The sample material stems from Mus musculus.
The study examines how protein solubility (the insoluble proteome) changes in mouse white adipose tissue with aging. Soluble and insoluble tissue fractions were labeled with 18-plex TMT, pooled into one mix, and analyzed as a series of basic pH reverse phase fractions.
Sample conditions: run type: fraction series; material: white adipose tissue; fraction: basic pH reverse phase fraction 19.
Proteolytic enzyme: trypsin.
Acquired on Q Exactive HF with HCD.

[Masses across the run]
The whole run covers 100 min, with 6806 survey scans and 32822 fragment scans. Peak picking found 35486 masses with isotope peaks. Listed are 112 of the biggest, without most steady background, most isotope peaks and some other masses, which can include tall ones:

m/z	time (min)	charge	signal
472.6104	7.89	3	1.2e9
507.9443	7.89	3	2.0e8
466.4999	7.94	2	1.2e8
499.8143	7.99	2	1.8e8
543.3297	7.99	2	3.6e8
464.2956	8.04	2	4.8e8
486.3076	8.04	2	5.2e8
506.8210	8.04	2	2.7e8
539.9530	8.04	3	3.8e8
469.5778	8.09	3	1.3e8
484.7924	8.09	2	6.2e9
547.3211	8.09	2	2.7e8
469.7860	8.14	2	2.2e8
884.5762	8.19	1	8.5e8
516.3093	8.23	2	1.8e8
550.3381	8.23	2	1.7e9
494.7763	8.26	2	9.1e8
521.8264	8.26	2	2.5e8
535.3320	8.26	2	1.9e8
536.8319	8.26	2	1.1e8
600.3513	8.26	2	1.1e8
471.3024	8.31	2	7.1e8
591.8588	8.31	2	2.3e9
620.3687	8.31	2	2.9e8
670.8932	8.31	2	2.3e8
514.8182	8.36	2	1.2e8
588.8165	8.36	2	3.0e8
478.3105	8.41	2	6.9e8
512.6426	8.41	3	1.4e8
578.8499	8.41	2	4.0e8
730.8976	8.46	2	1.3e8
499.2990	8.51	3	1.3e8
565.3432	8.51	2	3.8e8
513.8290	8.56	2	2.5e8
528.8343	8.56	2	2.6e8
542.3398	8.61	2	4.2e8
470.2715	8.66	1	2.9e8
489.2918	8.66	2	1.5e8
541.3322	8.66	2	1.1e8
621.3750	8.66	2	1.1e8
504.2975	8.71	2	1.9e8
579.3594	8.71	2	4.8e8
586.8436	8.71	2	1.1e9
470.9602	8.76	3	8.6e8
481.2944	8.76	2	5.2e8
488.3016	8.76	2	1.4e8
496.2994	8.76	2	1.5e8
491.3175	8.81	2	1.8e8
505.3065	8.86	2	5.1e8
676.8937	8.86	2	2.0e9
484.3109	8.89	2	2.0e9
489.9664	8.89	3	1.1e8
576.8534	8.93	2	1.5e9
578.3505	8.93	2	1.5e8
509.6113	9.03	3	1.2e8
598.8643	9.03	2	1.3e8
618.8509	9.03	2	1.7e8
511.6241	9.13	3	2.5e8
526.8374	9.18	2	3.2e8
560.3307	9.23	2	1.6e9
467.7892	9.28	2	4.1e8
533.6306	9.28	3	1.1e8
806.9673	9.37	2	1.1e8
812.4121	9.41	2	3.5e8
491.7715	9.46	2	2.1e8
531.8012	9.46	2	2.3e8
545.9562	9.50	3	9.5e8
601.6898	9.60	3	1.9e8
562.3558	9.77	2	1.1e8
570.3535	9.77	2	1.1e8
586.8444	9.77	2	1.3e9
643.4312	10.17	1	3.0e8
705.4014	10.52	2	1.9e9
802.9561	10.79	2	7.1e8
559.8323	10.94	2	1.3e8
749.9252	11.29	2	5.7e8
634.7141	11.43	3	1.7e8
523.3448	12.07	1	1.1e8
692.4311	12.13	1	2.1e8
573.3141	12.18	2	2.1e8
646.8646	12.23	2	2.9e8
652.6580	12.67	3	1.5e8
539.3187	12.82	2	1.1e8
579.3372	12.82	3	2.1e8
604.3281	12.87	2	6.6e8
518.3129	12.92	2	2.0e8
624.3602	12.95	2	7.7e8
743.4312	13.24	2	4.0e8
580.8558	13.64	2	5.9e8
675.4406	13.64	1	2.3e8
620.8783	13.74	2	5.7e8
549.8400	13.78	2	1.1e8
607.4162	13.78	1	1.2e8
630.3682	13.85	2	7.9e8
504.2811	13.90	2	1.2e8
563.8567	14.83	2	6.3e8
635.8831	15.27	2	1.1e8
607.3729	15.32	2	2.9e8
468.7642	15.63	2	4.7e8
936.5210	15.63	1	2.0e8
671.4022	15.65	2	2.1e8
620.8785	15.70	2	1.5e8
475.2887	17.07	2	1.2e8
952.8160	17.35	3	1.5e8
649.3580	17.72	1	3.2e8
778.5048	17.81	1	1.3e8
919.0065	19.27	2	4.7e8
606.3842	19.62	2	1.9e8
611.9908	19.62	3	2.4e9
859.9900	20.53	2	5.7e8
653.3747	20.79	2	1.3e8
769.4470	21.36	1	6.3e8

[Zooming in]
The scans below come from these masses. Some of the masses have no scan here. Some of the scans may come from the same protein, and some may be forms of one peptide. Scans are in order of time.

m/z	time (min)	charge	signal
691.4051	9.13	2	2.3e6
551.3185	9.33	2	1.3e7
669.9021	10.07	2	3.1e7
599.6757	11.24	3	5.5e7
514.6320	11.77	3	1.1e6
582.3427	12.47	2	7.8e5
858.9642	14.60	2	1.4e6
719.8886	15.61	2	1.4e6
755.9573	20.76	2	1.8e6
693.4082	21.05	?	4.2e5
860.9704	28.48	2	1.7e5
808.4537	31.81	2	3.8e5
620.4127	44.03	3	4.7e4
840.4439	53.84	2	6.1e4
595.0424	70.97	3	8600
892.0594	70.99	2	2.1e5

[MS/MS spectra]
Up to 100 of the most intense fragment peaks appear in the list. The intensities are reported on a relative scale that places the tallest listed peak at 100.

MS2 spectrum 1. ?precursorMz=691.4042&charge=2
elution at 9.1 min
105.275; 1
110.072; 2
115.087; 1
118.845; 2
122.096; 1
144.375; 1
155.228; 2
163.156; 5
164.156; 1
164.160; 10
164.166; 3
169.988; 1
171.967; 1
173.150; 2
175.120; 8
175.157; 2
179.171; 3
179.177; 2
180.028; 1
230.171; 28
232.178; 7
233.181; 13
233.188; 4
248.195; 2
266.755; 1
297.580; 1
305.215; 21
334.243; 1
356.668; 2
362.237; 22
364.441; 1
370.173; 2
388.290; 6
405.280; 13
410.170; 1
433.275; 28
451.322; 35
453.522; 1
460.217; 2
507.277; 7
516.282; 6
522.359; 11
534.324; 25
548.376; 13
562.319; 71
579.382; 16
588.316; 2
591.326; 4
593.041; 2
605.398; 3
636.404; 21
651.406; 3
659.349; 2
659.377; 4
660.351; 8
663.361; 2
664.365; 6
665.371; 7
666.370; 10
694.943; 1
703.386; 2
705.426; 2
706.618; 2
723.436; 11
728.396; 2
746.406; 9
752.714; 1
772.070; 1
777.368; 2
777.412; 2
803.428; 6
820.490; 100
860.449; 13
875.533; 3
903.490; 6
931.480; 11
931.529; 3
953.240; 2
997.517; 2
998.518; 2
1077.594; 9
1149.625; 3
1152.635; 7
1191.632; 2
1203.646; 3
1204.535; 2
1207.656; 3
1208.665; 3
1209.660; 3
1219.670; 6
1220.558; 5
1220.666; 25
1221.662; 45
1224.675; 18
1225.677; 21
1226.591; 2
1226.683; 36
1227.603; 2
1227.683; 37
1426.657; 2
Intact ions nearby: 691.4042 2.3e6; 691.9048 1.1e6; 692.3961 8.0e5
Matches:
* [TMTpro]-GAEPSGGAK[TMTpro], confident, 99%
Peak annotations:
ion	m/z
intact tag	305.215
a1	334.243
b1	362.237
internal PSGGA	370.173
a2	405.280
b2	433.275
y1	451.322
y2	522.359
a3	534.324
b3	562.319
y3	579.382
y4	636.404
b4	659.377
y5-H2O	705.426
y5	723.436
b5-H2O	728.396
b5	746.406
b6	803.428
y6	820.490
b7	860.449
a8	903.490
b8	931.480
y7-H2O	931.529

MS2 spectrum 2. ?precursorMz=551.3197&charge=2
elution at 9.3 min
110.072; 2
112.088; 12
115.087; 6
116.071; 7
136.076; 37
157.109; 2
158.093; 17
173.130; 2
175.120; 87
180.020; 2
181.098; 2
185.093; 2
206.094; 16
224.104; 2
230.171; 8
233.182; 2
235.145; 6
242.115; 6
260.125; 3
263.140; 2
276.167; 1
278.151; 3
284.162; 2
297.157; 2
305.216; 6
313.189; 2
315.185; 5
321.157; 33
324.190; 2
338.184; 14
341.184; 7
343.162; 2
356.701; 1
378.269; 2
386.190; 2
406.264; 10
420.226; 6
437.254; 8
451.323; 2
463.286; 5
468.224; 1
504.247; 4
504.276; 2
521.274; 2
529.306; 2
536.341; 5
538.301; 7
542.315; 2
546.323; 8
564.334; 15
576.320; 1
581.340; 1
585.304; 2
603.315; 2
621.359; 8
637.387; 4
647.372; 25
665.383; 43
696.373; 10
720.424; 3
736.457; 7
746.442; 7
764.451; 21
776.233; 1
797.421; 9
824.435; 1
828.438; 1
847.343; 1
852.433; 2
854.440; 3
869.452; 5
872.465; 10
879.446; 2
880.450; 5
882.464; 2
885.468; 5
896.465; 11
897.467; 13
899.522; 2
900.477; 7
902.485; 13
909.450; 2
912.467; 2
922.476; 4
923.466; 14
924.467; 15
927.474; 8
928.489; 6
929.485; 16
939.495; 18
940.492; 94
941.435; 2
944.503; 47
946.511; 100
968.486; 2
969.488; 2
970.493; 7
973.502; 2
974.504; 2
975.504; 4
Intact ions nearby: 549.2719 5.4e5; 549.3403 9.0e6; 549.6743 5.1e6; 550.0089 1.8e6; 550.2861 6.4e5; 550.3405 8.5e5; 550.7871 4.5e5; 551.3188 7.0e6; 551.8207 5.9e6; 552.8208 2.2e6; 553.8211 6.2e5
Matches:
* [TMTpro]-TGTTVYR, confident, 99%
Peak annotations:
ion	m/z
imm R-NH3	112.088
imm Y	136.076
y1-H2O	157.109
y1-NH3	158.093
y1	175.120
internal GTT-H2O	242.115
internal GTT	260.125
intact tag	305.216
y2-NH3	321.157
y2	338.184
a1	378.269
b1	406.264
y3-NH3	420.226
y3	437.254
b2	463.286
y4-NH3	521.274
a3	536.341
y4	538.301
precursor-H2O^2+	542.315
b3-H2O	546.323
b3	564.334
a4	637.387
b4-H2O	647.372
b4	665.383
y6	696.373
a5	736.457
b5-H2O	746.442
b5	764.451

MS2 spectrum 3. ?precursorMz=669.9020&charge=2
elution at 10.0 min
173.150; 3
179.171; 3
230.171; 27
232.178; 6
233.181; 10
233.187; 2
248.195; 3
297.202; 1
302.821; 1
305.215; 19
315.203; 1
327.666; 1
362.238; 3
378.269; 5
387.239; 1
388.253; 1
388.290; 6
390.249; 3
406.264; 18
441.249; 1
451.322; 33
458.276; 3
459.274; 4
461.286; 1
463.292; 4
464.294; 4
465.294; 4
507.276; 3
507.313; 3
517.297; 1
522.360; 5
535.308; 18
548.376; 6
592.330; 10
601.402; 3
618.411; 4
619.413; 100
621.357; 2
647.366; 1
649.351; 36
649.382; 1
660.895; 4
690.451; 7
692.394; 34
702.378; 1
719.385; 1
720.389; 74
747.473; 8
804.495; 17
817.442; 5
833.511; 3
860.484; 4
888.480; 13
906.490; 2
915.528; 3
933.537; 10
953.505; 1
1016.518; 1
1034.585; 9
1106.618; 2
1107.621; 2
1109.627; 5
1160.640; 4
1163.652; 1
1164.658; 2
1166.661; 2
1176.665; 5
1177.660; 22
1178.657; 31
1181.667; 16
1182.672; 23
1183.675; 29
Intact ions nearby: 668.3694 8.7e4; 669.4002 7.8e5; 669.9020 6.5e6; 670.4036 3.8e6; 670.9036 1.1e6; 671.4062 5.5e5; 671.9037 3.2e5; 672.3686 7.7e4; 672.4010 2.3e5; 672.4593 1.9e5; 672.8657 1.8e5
Matches:
* [TMTpro]-TEGGAPAK[TMTpro], confident, 99%
Peak annotations:
ion	m/z
intact tag	305.215
a1	378.269
b1	406.264
y1	451.322
a2	507.313
b2-H2O	517.297
y2	522.360
b2	535.308
b3	592.330
y3-H2O	601.402
y3	619.413
a4	621.357
b4	649.351
precursor-H2O^2+	660.895
y4	690.451
a5	692.394
b5-H2O	702.378
b5	720.389
y5	747.473
y6	804.495
b6	817.442
a7	860.484
b7	888.480
y7-H2O	915.528
y7	933.537

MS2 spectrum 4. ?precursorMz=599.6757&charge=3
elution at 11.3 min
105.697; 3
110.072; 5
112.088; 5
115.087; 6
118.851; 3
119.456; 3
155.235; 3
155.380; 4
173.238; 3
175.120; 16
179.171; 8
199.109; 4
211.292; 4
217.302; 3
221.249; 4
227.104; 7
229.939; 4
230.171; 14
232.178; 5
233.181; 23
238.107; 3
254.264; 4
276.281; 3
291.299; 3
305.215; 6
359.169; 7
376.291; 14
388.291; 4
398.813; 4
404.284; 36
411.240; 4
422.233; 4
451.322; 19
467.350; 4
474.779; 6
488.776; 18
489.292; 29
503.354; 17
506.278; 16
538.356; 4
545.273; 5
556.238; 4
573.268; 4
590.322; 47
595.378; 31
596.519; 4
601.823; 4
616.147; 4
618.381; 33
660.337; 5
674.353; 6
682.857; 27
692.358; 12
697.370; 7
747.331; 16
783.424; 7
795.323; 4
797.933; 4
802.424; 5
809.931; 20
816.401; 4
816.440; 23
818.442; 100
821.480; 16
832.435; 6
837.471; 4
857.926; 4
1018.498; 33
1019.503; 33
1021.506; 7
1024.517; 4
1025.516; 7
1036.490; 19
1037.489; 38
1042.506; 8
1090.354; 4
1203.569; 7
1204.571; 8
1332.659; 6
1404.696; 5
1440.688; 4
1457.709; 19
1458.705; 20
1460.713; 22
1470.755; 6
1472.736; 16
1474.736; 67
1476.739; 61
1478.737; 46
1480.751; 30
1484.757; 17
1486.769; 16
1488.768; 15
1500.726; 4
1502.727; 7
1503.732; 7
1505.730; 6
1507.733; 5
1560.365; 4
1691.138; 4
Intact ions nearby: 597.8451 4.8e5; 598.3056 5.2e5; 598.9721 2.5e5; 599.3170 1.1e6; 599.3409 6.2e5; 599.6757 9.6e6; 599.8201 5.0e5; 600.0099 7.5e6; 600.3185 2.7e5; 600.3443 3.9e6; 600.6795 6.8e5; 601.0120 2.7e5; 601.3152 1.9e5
Matches:
* [TMTpro]-VVDSDRPEGSK[TMTpro], confident, 99%
Peak annotations:
ion	m/z
imm R-NH3	112.088
intact tag	305.215
internal SDR	359.169
a1	376.291
b1	404.284
y5^2+	411.240
y1	451.322
b6^2+	488.776
y6^2+	489.292
b2	503.354
y2	538.356
y8^2+	590.322
y3	595.378
b8^2+	601.823
b3	618.381
y10^2+	697.370
y5	821.480

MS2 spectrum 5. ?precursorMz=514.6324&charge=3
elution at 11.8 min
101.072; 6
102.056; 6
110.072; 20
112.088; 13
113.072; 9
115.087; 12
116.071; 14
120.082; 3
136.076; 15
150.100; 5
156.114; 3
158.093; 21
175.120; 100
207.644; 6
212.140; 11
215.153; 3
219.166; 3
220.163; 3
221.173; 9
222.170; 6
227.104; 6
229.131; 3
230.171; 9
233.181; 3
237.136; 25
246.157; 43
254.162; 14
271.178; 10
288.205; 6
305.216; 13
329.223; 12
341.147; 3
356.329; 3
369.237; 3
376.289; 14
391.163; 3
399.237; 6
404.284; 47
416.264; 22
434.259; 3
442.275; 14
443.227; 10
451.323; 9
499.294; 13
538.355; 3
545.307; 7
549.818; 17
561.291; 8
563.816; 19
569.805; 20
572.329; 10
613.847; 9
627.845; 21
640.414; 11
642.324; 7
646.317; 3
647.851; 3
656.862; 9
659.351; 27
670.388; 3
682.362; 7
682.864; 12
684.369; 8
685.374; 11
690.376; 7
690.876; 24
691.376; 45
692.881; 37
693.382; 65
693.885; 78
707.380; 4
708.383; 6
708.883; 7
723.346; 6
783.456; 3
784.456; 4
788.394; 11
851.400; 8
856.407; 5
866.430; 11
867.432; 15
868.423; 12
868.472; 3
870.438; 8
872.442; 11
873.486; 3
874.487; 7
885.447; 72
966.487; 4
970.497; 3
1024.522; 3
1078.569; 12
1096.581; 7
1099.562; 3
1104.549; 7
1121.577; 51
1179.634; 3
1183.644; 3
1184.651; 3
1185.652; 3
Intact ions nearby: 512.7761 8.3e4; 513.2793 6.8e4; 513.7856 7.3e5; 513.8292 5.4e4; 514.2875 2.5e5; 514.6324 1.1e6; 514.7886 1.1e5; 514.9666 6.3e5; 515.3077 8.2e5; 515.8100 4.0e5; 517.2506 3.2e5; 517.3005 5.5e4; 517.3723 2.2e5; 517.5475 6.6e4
Matches:
* [TMTpro]-VPRPENEQLR, confident, 99%
Peak annotations:
ion	m/z
imm Q	101.072
imm E	102.056
imm R-NH3	112.088
y1-NH3	158.093
y1	175.120
internal PE	227.104
internal PR	254.162
y2-NH3	271.178
y2	288.205
intact tag	305.216
b3^2+	329.223
internal PEN	341.147
b4-NH3^2+	369.237
a1	376.289
y3-NH3	399.237
b1	404.284
y3	416.264
b5^2+	442.275
y7^2+	443.227
b6^2+	499.294
y4	545.307
y9-NH3^2+	561.291
b7^2+	563.816
y9^2+	569.805
b8^2+	627.845
b3-NH3	640.414
y5-NH3	642.324
y5	659.351
internal PRPENE	723.346
y6	788.394
y7-H2O	867.432
y7-NH3	868.423
y7	885.447
y8-NH3	1024.522
y9-NH3	1121.577

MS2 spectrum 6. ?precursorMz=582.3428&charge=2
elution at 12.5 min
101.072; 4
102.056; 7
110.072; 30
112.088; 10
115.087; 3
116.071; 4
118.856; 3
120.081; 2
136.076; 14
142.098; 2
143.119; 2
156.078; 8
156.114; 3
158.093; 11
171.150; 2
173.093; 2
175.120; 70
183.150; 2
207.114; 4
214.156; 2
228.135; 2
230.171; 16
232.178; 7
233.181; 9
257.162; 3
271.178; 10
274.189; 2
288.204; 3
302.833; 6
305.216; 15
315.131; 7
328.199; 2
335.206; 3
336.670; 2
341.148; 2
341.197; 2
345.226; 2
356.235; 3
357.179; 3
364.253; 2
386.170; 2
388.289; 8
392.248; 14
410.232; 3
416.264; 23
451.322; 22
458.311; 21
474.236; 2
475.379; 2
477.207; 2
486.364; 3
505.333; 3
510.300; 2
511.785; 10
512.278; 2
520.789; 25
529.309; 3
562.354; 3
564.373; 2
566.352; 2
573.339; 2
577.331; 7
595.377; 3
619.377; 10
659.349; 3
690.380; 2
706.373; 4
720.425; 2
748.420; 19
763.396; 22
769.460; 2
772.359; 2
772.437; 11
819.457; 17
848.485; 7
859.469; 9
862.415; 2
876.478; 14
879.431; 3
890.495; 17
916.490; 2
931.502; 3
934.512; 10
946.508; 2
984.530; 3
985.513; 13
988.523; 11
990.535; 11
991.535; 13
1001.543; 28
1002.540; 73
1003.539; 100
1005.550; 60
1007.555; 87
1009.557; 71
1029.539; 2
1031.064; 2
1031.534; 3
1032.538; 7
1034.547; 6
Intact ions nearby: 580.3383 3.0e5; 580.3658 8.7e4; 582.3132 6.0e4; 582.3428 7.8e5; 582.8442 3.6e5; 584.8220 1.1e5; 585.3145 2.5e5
Matches:
* [TMTpro]-SLGGEAAVR, confident, 99%
Peak annotations:
ion	m/z
imm E	102.056
imm R-NH3	112.088
y1-NH3	158.093
y1	175.120
y2-NH3	257.162
y2	274.189
intact tag	305.216
y3-NH3	328.199
y3	345.226
a1	364.253
b1	392.248
y4	416.264
b2	505.333
b3	562.354
precursor-H2O^2+	573.339
b4	619.377
y7	659.349
a5	720.425
b5	748.420
y8	772.437
b6	819.457
b7	890.495

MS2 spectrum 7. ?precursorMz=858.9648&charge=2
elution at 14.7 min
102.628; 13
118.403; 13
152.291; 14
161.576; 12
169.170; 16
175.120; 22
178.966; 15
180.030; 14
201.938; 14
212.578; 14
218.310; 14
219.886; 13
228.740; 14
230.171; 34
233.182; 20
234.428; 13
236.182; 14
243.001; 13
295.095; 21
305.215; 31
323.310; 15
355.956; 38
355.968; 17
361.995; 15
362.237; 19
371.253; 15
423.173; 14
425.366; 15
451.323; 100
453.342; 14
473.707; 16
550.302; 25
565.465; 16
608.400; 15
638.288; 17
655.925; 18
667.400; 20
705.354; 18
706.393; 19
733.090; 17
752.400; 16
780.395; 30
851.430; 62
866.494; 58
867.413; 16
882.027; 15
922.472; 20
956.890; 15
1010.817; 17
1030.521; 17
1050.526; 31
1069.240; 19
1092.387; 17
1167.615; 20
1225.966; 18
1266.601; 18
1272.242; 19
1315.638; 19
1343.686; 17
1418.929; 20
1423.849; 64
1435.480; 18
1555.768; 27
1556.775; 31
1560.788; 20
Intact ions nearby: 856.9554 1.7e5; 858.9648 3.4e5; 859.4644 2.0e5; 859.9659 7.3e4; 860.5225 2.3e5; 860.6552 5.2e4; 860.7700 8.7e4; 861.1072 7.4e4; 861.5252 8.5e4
Matches:
* [TMTpro]-GGMTEAAQTDK[TMTpro], confident, 99%
Peak annotations:
ion	m/z
intact tag	305.215
b1	362.237
y1	451.323
b3	550.302
y3	667.400
a5	752.400
b5	780.395
b6	851.430
y5	866.494
b7	922.472
b8	1050.526
y8	1167.615
b10	1266.601

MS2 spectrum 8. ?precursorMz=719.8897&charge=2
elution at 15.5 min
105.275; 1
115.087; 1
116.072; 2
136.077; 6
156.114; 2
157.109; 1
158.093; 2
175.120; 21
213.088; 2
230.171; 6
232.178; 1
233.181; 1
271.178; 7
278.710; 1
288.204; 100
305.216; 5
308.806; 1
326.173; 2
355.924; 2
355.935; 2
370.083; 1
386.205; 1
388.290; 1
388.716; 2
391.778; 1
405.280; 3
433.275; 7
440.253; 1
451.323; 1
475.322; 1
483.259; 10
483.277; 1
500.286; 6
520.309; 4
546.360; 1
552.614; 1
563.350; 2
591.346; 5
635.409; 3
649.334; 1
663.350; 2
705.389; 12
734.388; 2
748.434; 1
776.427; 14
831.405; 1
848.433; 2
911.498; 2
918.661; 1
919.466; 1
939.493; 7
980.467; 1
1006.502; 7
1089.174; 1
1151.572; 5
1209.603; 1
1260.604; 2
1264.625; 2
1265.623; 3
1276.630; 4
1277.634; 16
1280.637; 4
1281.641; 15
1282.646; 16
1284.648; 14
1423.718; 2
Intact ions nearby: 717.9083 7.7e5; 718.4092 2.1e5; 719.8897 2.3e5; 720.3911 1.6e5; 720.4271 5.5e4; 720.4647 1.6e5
Matches:
* [TMTpro]-QSANAYPDLR, confident, 99%
Peak annotations:
ion	m/z
imm Y	136.077
y1-H2O	157.109
y1-NH3	158.093
y1	175.120
internal PD	213.088
y2-NH3	271.178
y2	288.204
intact tag	305.216
internal PDL	326.173
y3-NH3	386.205
a1	405.280
b1	433.275
y4-NH3	483.259
y4	500.286
b2	520.309
a3	563.350
b3	591.346
y5	663.350
b4	705.389
y6	734.388
a5	748.434
b5	776.427
y7-NH3	831.405
y7	848.433
a6	911.498
y8	919.466
b6	939.493
y9	1006.502
b8	1151.572

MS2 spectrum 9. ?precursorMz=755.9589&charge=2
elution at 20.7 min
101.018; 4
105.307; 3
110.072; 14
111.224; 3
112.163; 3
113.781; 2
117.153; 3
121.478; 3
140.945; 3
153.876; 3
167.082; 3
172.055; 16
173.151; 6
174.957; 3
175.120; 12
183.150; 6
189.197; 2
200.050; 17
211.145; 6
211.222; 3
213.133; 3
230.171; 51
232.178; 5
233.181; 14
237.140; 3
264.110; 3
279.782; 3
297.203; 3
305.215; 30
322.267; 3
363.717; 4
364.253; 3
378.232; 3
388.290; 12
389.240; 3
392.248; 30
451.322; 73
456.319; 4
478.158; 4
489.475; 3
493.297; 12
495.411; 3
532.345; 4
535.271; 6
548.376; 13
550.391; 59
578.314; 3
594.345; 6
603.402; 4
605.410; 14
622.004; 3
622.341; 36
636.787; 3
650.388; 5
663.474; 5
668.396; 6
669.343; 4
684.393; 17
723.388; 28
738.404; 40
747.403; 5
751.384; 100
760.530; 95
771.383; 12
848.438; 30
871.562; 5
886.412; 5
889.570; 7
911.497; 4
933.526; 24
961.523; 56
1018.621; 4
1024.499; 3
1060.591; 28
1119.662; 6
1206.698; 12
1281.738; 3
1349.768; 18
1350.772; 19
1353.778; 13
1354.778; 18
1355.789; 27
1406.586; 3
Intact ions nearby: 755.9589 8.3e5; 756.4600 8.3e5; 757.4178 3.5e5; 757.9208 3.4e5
Matches:
* [TMTpro]-STEEPIVK[TMTpro], confident, 99%
Peak annotations:
ion	m/z
internal PI-CO	183.150
internal PI	211.145
intact tag	305.215
a1	364.253
b1	392.248
y1	451.322
b2	493.297
y2	550.391
a3	594.345
b3	622.341
y3	663.474
a4	723.388
b4	751.384
y4	760.530
b5	848.438
y5-H2O	871.562
y5	889.570
a6	933.526
b6	961.523
y6	1018.621
b7	1060.591
y7	1119.662

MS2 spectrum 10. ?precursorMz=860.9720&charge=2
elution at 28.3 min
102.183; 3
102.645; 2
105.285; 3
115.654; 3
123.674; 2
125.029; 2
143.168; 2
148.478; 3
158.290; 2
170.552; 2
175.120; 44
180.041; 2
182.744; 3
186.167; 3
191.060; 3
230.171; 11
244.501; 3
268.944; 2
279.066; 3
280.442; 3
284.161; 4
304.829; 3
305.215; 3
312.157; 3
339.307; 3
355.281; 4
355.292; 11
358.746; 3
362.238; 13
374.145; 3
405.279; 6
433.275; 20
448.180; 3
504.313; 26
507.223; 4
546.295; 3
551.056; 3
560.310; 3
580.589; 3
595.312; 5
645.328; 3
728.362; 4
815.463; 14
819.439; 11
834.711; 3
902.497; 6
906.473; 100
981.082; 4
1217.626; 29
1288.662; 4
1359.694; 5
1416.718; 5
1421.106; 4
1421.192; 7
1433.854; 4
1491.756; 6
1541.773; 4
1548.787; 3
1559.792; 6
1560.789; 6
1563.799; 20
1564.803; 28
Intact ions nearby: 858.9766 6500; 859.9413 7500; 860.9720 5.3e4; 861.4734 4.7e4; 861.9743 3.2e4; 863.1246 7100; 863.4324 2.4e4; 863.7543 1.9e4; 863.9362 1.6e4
Matches:
* [TMTpro]-GAAPVDSPVVYADR, fairly confident, 90%
Peak annotations:
ion	m/z
y1	175.120
internal SPV	284.161
intact tag	305.215
internal PVD	312.157
b1	362.238
a2	405.279
b2	433.275
b3	504.313
y4-NH3	507.223
internal PVDSPV	595.312
internal PVVYAD	645.328
b6	815.463
y7	819.439
b7	902.497
y8	906.473
y11	1217.626
y12	1288.662
y13	1359.694

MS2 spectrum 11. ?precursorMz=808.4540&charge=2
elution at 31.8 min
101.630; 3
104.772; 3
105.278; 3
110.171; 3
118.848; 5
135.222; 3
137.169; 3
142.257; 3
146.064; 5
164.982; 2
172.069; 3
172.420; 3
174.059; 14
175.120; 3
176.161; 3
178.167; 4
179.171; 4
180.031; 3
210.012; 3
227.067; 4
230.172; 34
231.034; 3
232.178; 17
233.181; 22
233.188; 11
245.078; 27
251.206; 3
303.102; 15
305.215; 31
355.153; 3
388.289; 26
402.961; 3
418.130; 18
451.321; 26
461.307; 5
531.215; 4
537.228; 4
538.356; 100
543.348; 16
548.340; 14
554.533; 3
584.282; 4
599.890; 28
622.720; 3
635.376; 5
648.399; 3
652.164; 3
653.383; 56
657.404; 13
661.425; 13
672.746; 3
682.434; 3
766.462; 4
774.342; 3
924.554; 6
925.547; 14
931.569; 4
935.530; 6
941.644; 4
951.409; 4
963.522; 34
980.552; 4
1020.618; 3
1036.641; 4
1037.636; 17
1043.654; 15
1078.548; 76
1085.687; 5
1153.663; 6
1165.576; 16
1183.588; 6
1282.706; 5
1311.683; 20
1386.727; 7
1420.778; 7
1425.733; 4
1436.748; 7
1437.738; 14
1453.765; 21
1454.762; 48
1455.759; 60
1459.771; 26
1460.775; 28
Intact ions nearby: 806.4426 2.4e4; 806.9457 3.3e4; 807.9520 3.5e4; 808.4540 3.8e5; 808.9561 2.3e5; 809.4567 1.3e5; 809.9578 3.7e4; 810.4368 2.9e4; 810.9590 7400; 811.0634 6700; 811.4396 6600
Matches:
* [Acetyl]-MEDIK[TMTpro]DSK[TMTpro], confident, 99%
Peak annotations:
ion	m/z
a1	146.064
b1	174.059
internal ED-H2O	227.067
internal ED	245.078
b2	303.102
intact tag	305.215
b3	418.130
y1	451.321
b4	531.215
y2	538.356
y4^2+	543.348
internal K[TMTpro]D	548.340
y5^2+	599.890
y3-H2O	635.376
y6-H2O^2+	648.399
y3	653.383
y6^2+	657.404
internal DIK[TMTpro]	661.425
a5	935.530
b5	963.522
b6	1078.548
y4	1085.687
b7	1165.576

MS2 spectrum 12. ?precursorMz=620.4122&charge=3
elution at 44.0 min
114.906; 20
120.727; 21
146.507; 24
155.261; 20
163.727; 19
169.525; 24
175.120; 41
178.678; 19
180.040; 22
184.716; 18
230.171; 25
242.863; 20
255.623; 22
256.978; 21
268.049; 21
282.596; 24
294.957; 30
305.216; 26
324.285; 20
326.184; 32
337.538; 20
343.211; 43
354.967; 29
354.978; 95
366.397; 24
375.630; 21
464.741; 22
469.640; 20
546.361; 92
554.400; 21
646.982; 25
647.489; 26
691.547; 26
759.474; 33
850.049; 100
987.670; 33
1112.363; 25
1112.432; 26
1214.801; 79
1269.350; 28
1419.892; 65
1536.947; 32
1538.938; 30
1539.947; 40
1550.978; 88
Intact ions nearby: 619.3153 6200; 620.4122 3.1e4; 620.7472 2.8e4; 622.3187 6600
Matches:
* [TMTpro]-LQVNILVK[TMTpro]PAR, confident, 99%
Peak annotations:
ion	m/z
y1	175.120
intact tag	305.216
y3-NH3	326.184
y3	343.211
b2	546.361
b4	759.474
y6	987.670
y8	1214.801

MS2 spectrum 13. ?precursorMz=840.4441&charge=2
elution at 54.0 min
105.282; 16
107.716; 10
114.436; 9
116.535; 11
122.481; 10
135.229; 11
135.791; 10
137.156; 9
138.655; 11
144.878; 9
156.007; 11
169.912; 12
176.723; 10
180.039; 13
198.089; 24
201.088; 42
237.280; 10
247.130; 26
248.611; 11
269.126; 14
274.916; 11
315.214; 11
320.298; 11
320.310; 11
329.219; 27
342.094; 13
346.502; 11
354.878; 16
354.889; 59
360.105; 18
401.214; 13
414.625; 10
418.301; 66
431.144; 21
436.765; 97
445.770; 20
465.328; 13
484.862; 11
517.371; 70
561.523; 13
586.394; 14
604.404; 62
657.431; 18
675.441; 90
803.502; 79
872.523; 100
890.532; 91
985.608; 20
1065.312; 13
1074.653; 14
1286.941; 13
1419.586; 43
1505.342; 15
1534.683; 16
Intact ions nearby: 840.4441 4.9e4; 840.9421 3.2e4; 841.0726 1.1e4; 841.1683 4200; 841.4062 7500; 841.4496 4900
Matches:
* [TMTpro]-IVSAQSLAEDDVE, confident, 99%
Peak annotations:
ion	m/z
internal AE	201.088
y2	247.130
internal EDD-H2O	342.094
internal EDD	360.105
b1	418.301
internal AEDD	431.144
b2	517.371
b3-H2O	586.394
b3	604.404
b4-H2O	657.431
b4	675.441
b5	803.502
b6-H2O	872.523
b6	890.532
b7-H2O	985.608
b8	1074.653

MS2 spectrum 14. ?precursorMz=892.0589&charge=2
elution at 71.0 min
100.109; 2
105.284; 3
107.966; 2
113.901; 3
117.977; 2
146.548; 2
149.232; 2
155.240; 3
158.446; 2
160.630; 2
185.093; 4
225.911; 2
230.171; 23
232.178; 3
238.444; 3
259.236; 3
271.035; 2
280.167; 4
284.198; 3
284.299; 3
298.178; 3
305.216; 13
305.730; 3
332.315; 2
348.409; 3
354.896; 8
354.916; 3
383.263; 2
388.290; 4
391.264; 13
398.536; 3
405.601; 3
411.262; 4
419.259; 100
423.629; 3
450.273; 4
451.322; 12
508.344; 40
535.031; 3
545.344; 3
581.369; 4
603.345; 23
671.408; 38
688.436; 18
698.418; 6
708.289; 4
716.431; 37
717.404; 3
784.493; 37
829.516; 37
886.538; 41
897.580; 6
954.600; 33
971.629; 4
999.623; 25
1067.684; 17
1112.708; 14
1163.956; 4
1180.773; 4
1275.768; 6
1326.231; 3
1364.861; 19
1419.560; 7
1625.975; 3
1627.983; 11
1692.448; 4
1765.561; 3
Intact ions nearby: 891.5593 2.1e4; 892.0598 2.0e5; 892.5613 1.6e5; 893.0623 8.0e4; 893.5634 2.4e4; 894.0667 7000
Matches:
* [TMTpro]-NPSLLGILYGK[TMTpro], confident, 99%
Peak annotations:
ion	m/z
internal PS	185.093
internal PSL-H2O	280.167
internal LLG	284.198
internal PSL	298.178
intact tag	305.216
a1	391.264
internal PSLL	411.262
b1	419.259
y1	451.322
y2	508.344
internal PSLLGI	581.369
b3	603.345
y3	671.408
a4	688.436
b4-H2O	698.418
b4	716.431
y4	784.493
b5	829.516
b6	886.538
y5	897.580
y6	954.600
a7	971.629
b7	999.623
y7	1067.684
b8	1112.708
y8	1180.773
b9	1275.768
y10	1364.861

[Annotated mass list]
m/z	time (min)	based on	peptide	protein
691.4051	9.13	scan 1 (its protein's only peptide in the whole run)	[TMTpro]-GAEPSGGAK[TMTpro]	Tmem38b (rests on one peptide)
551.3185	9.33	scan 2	[TMTpro]-TGTTVYR	Cd36
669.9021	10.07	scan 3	[TMTpro]-TEGGAPAK[TMTpro]	Tns1
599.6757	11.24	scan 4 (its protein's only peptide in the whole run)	[TMTpro]-VVDSDRPEGSK[TMTpro]	Cdh13 (rests on one peptide)
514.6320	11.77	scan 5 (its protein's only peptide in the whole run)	[TMTpro]-VPRPENEQLR	Lsm14a (rests on one peptide)
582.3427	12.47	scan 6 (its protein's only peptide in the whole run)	[TMTpro]-SLGGEAAVR	Ift172 (rests on one peptide)
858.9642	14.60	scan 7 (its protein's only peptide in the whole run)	[TMTpro]-GGMTEAAQTDK[TMTpro]	Bag3 (rests on one peptide)
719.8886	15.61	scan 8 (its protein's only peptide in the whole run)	[TMTpro]-QSANAYPDLR	Pros1 (rests on one peptide)
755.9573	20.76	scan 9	[TMTpro]-STEEPIVK[TMTpro]	Cul3
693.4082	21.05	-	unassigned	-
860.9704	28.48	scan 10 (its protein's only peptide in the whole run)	[TMTpro]-GAAPVDSPVVYADR	Lmcd1 (rests on one peptide)
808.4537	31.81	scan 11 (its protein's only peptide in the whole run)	[Acetyl]-MEDIK[TMTpro]DSK[TMTpro]	Entpd1 (rests on one peptide)
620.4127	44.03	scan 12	[TMTpro]-LQVNILVK[TMTpro]PAR	Cd36
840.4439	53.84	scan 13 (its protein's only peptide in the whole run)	[TMTpro]-IVSAQSLAEDDVE	Tomm20 (rests on one peptide)
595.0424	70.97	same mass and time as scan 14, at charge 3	[TMTpro]-NPSLLGILYGK[TMTpro]	Agpat3
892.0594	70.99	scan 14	[TMTpro]-NPSLLGILYGK[TMTpro]	Agpat3

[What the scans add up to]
- Scans 2 and 12: 2 peptides of Platelet glycoprotein 4 (Cd36, Q08857). These scans cover residues 57-63 and 387-397 of its 472 residues.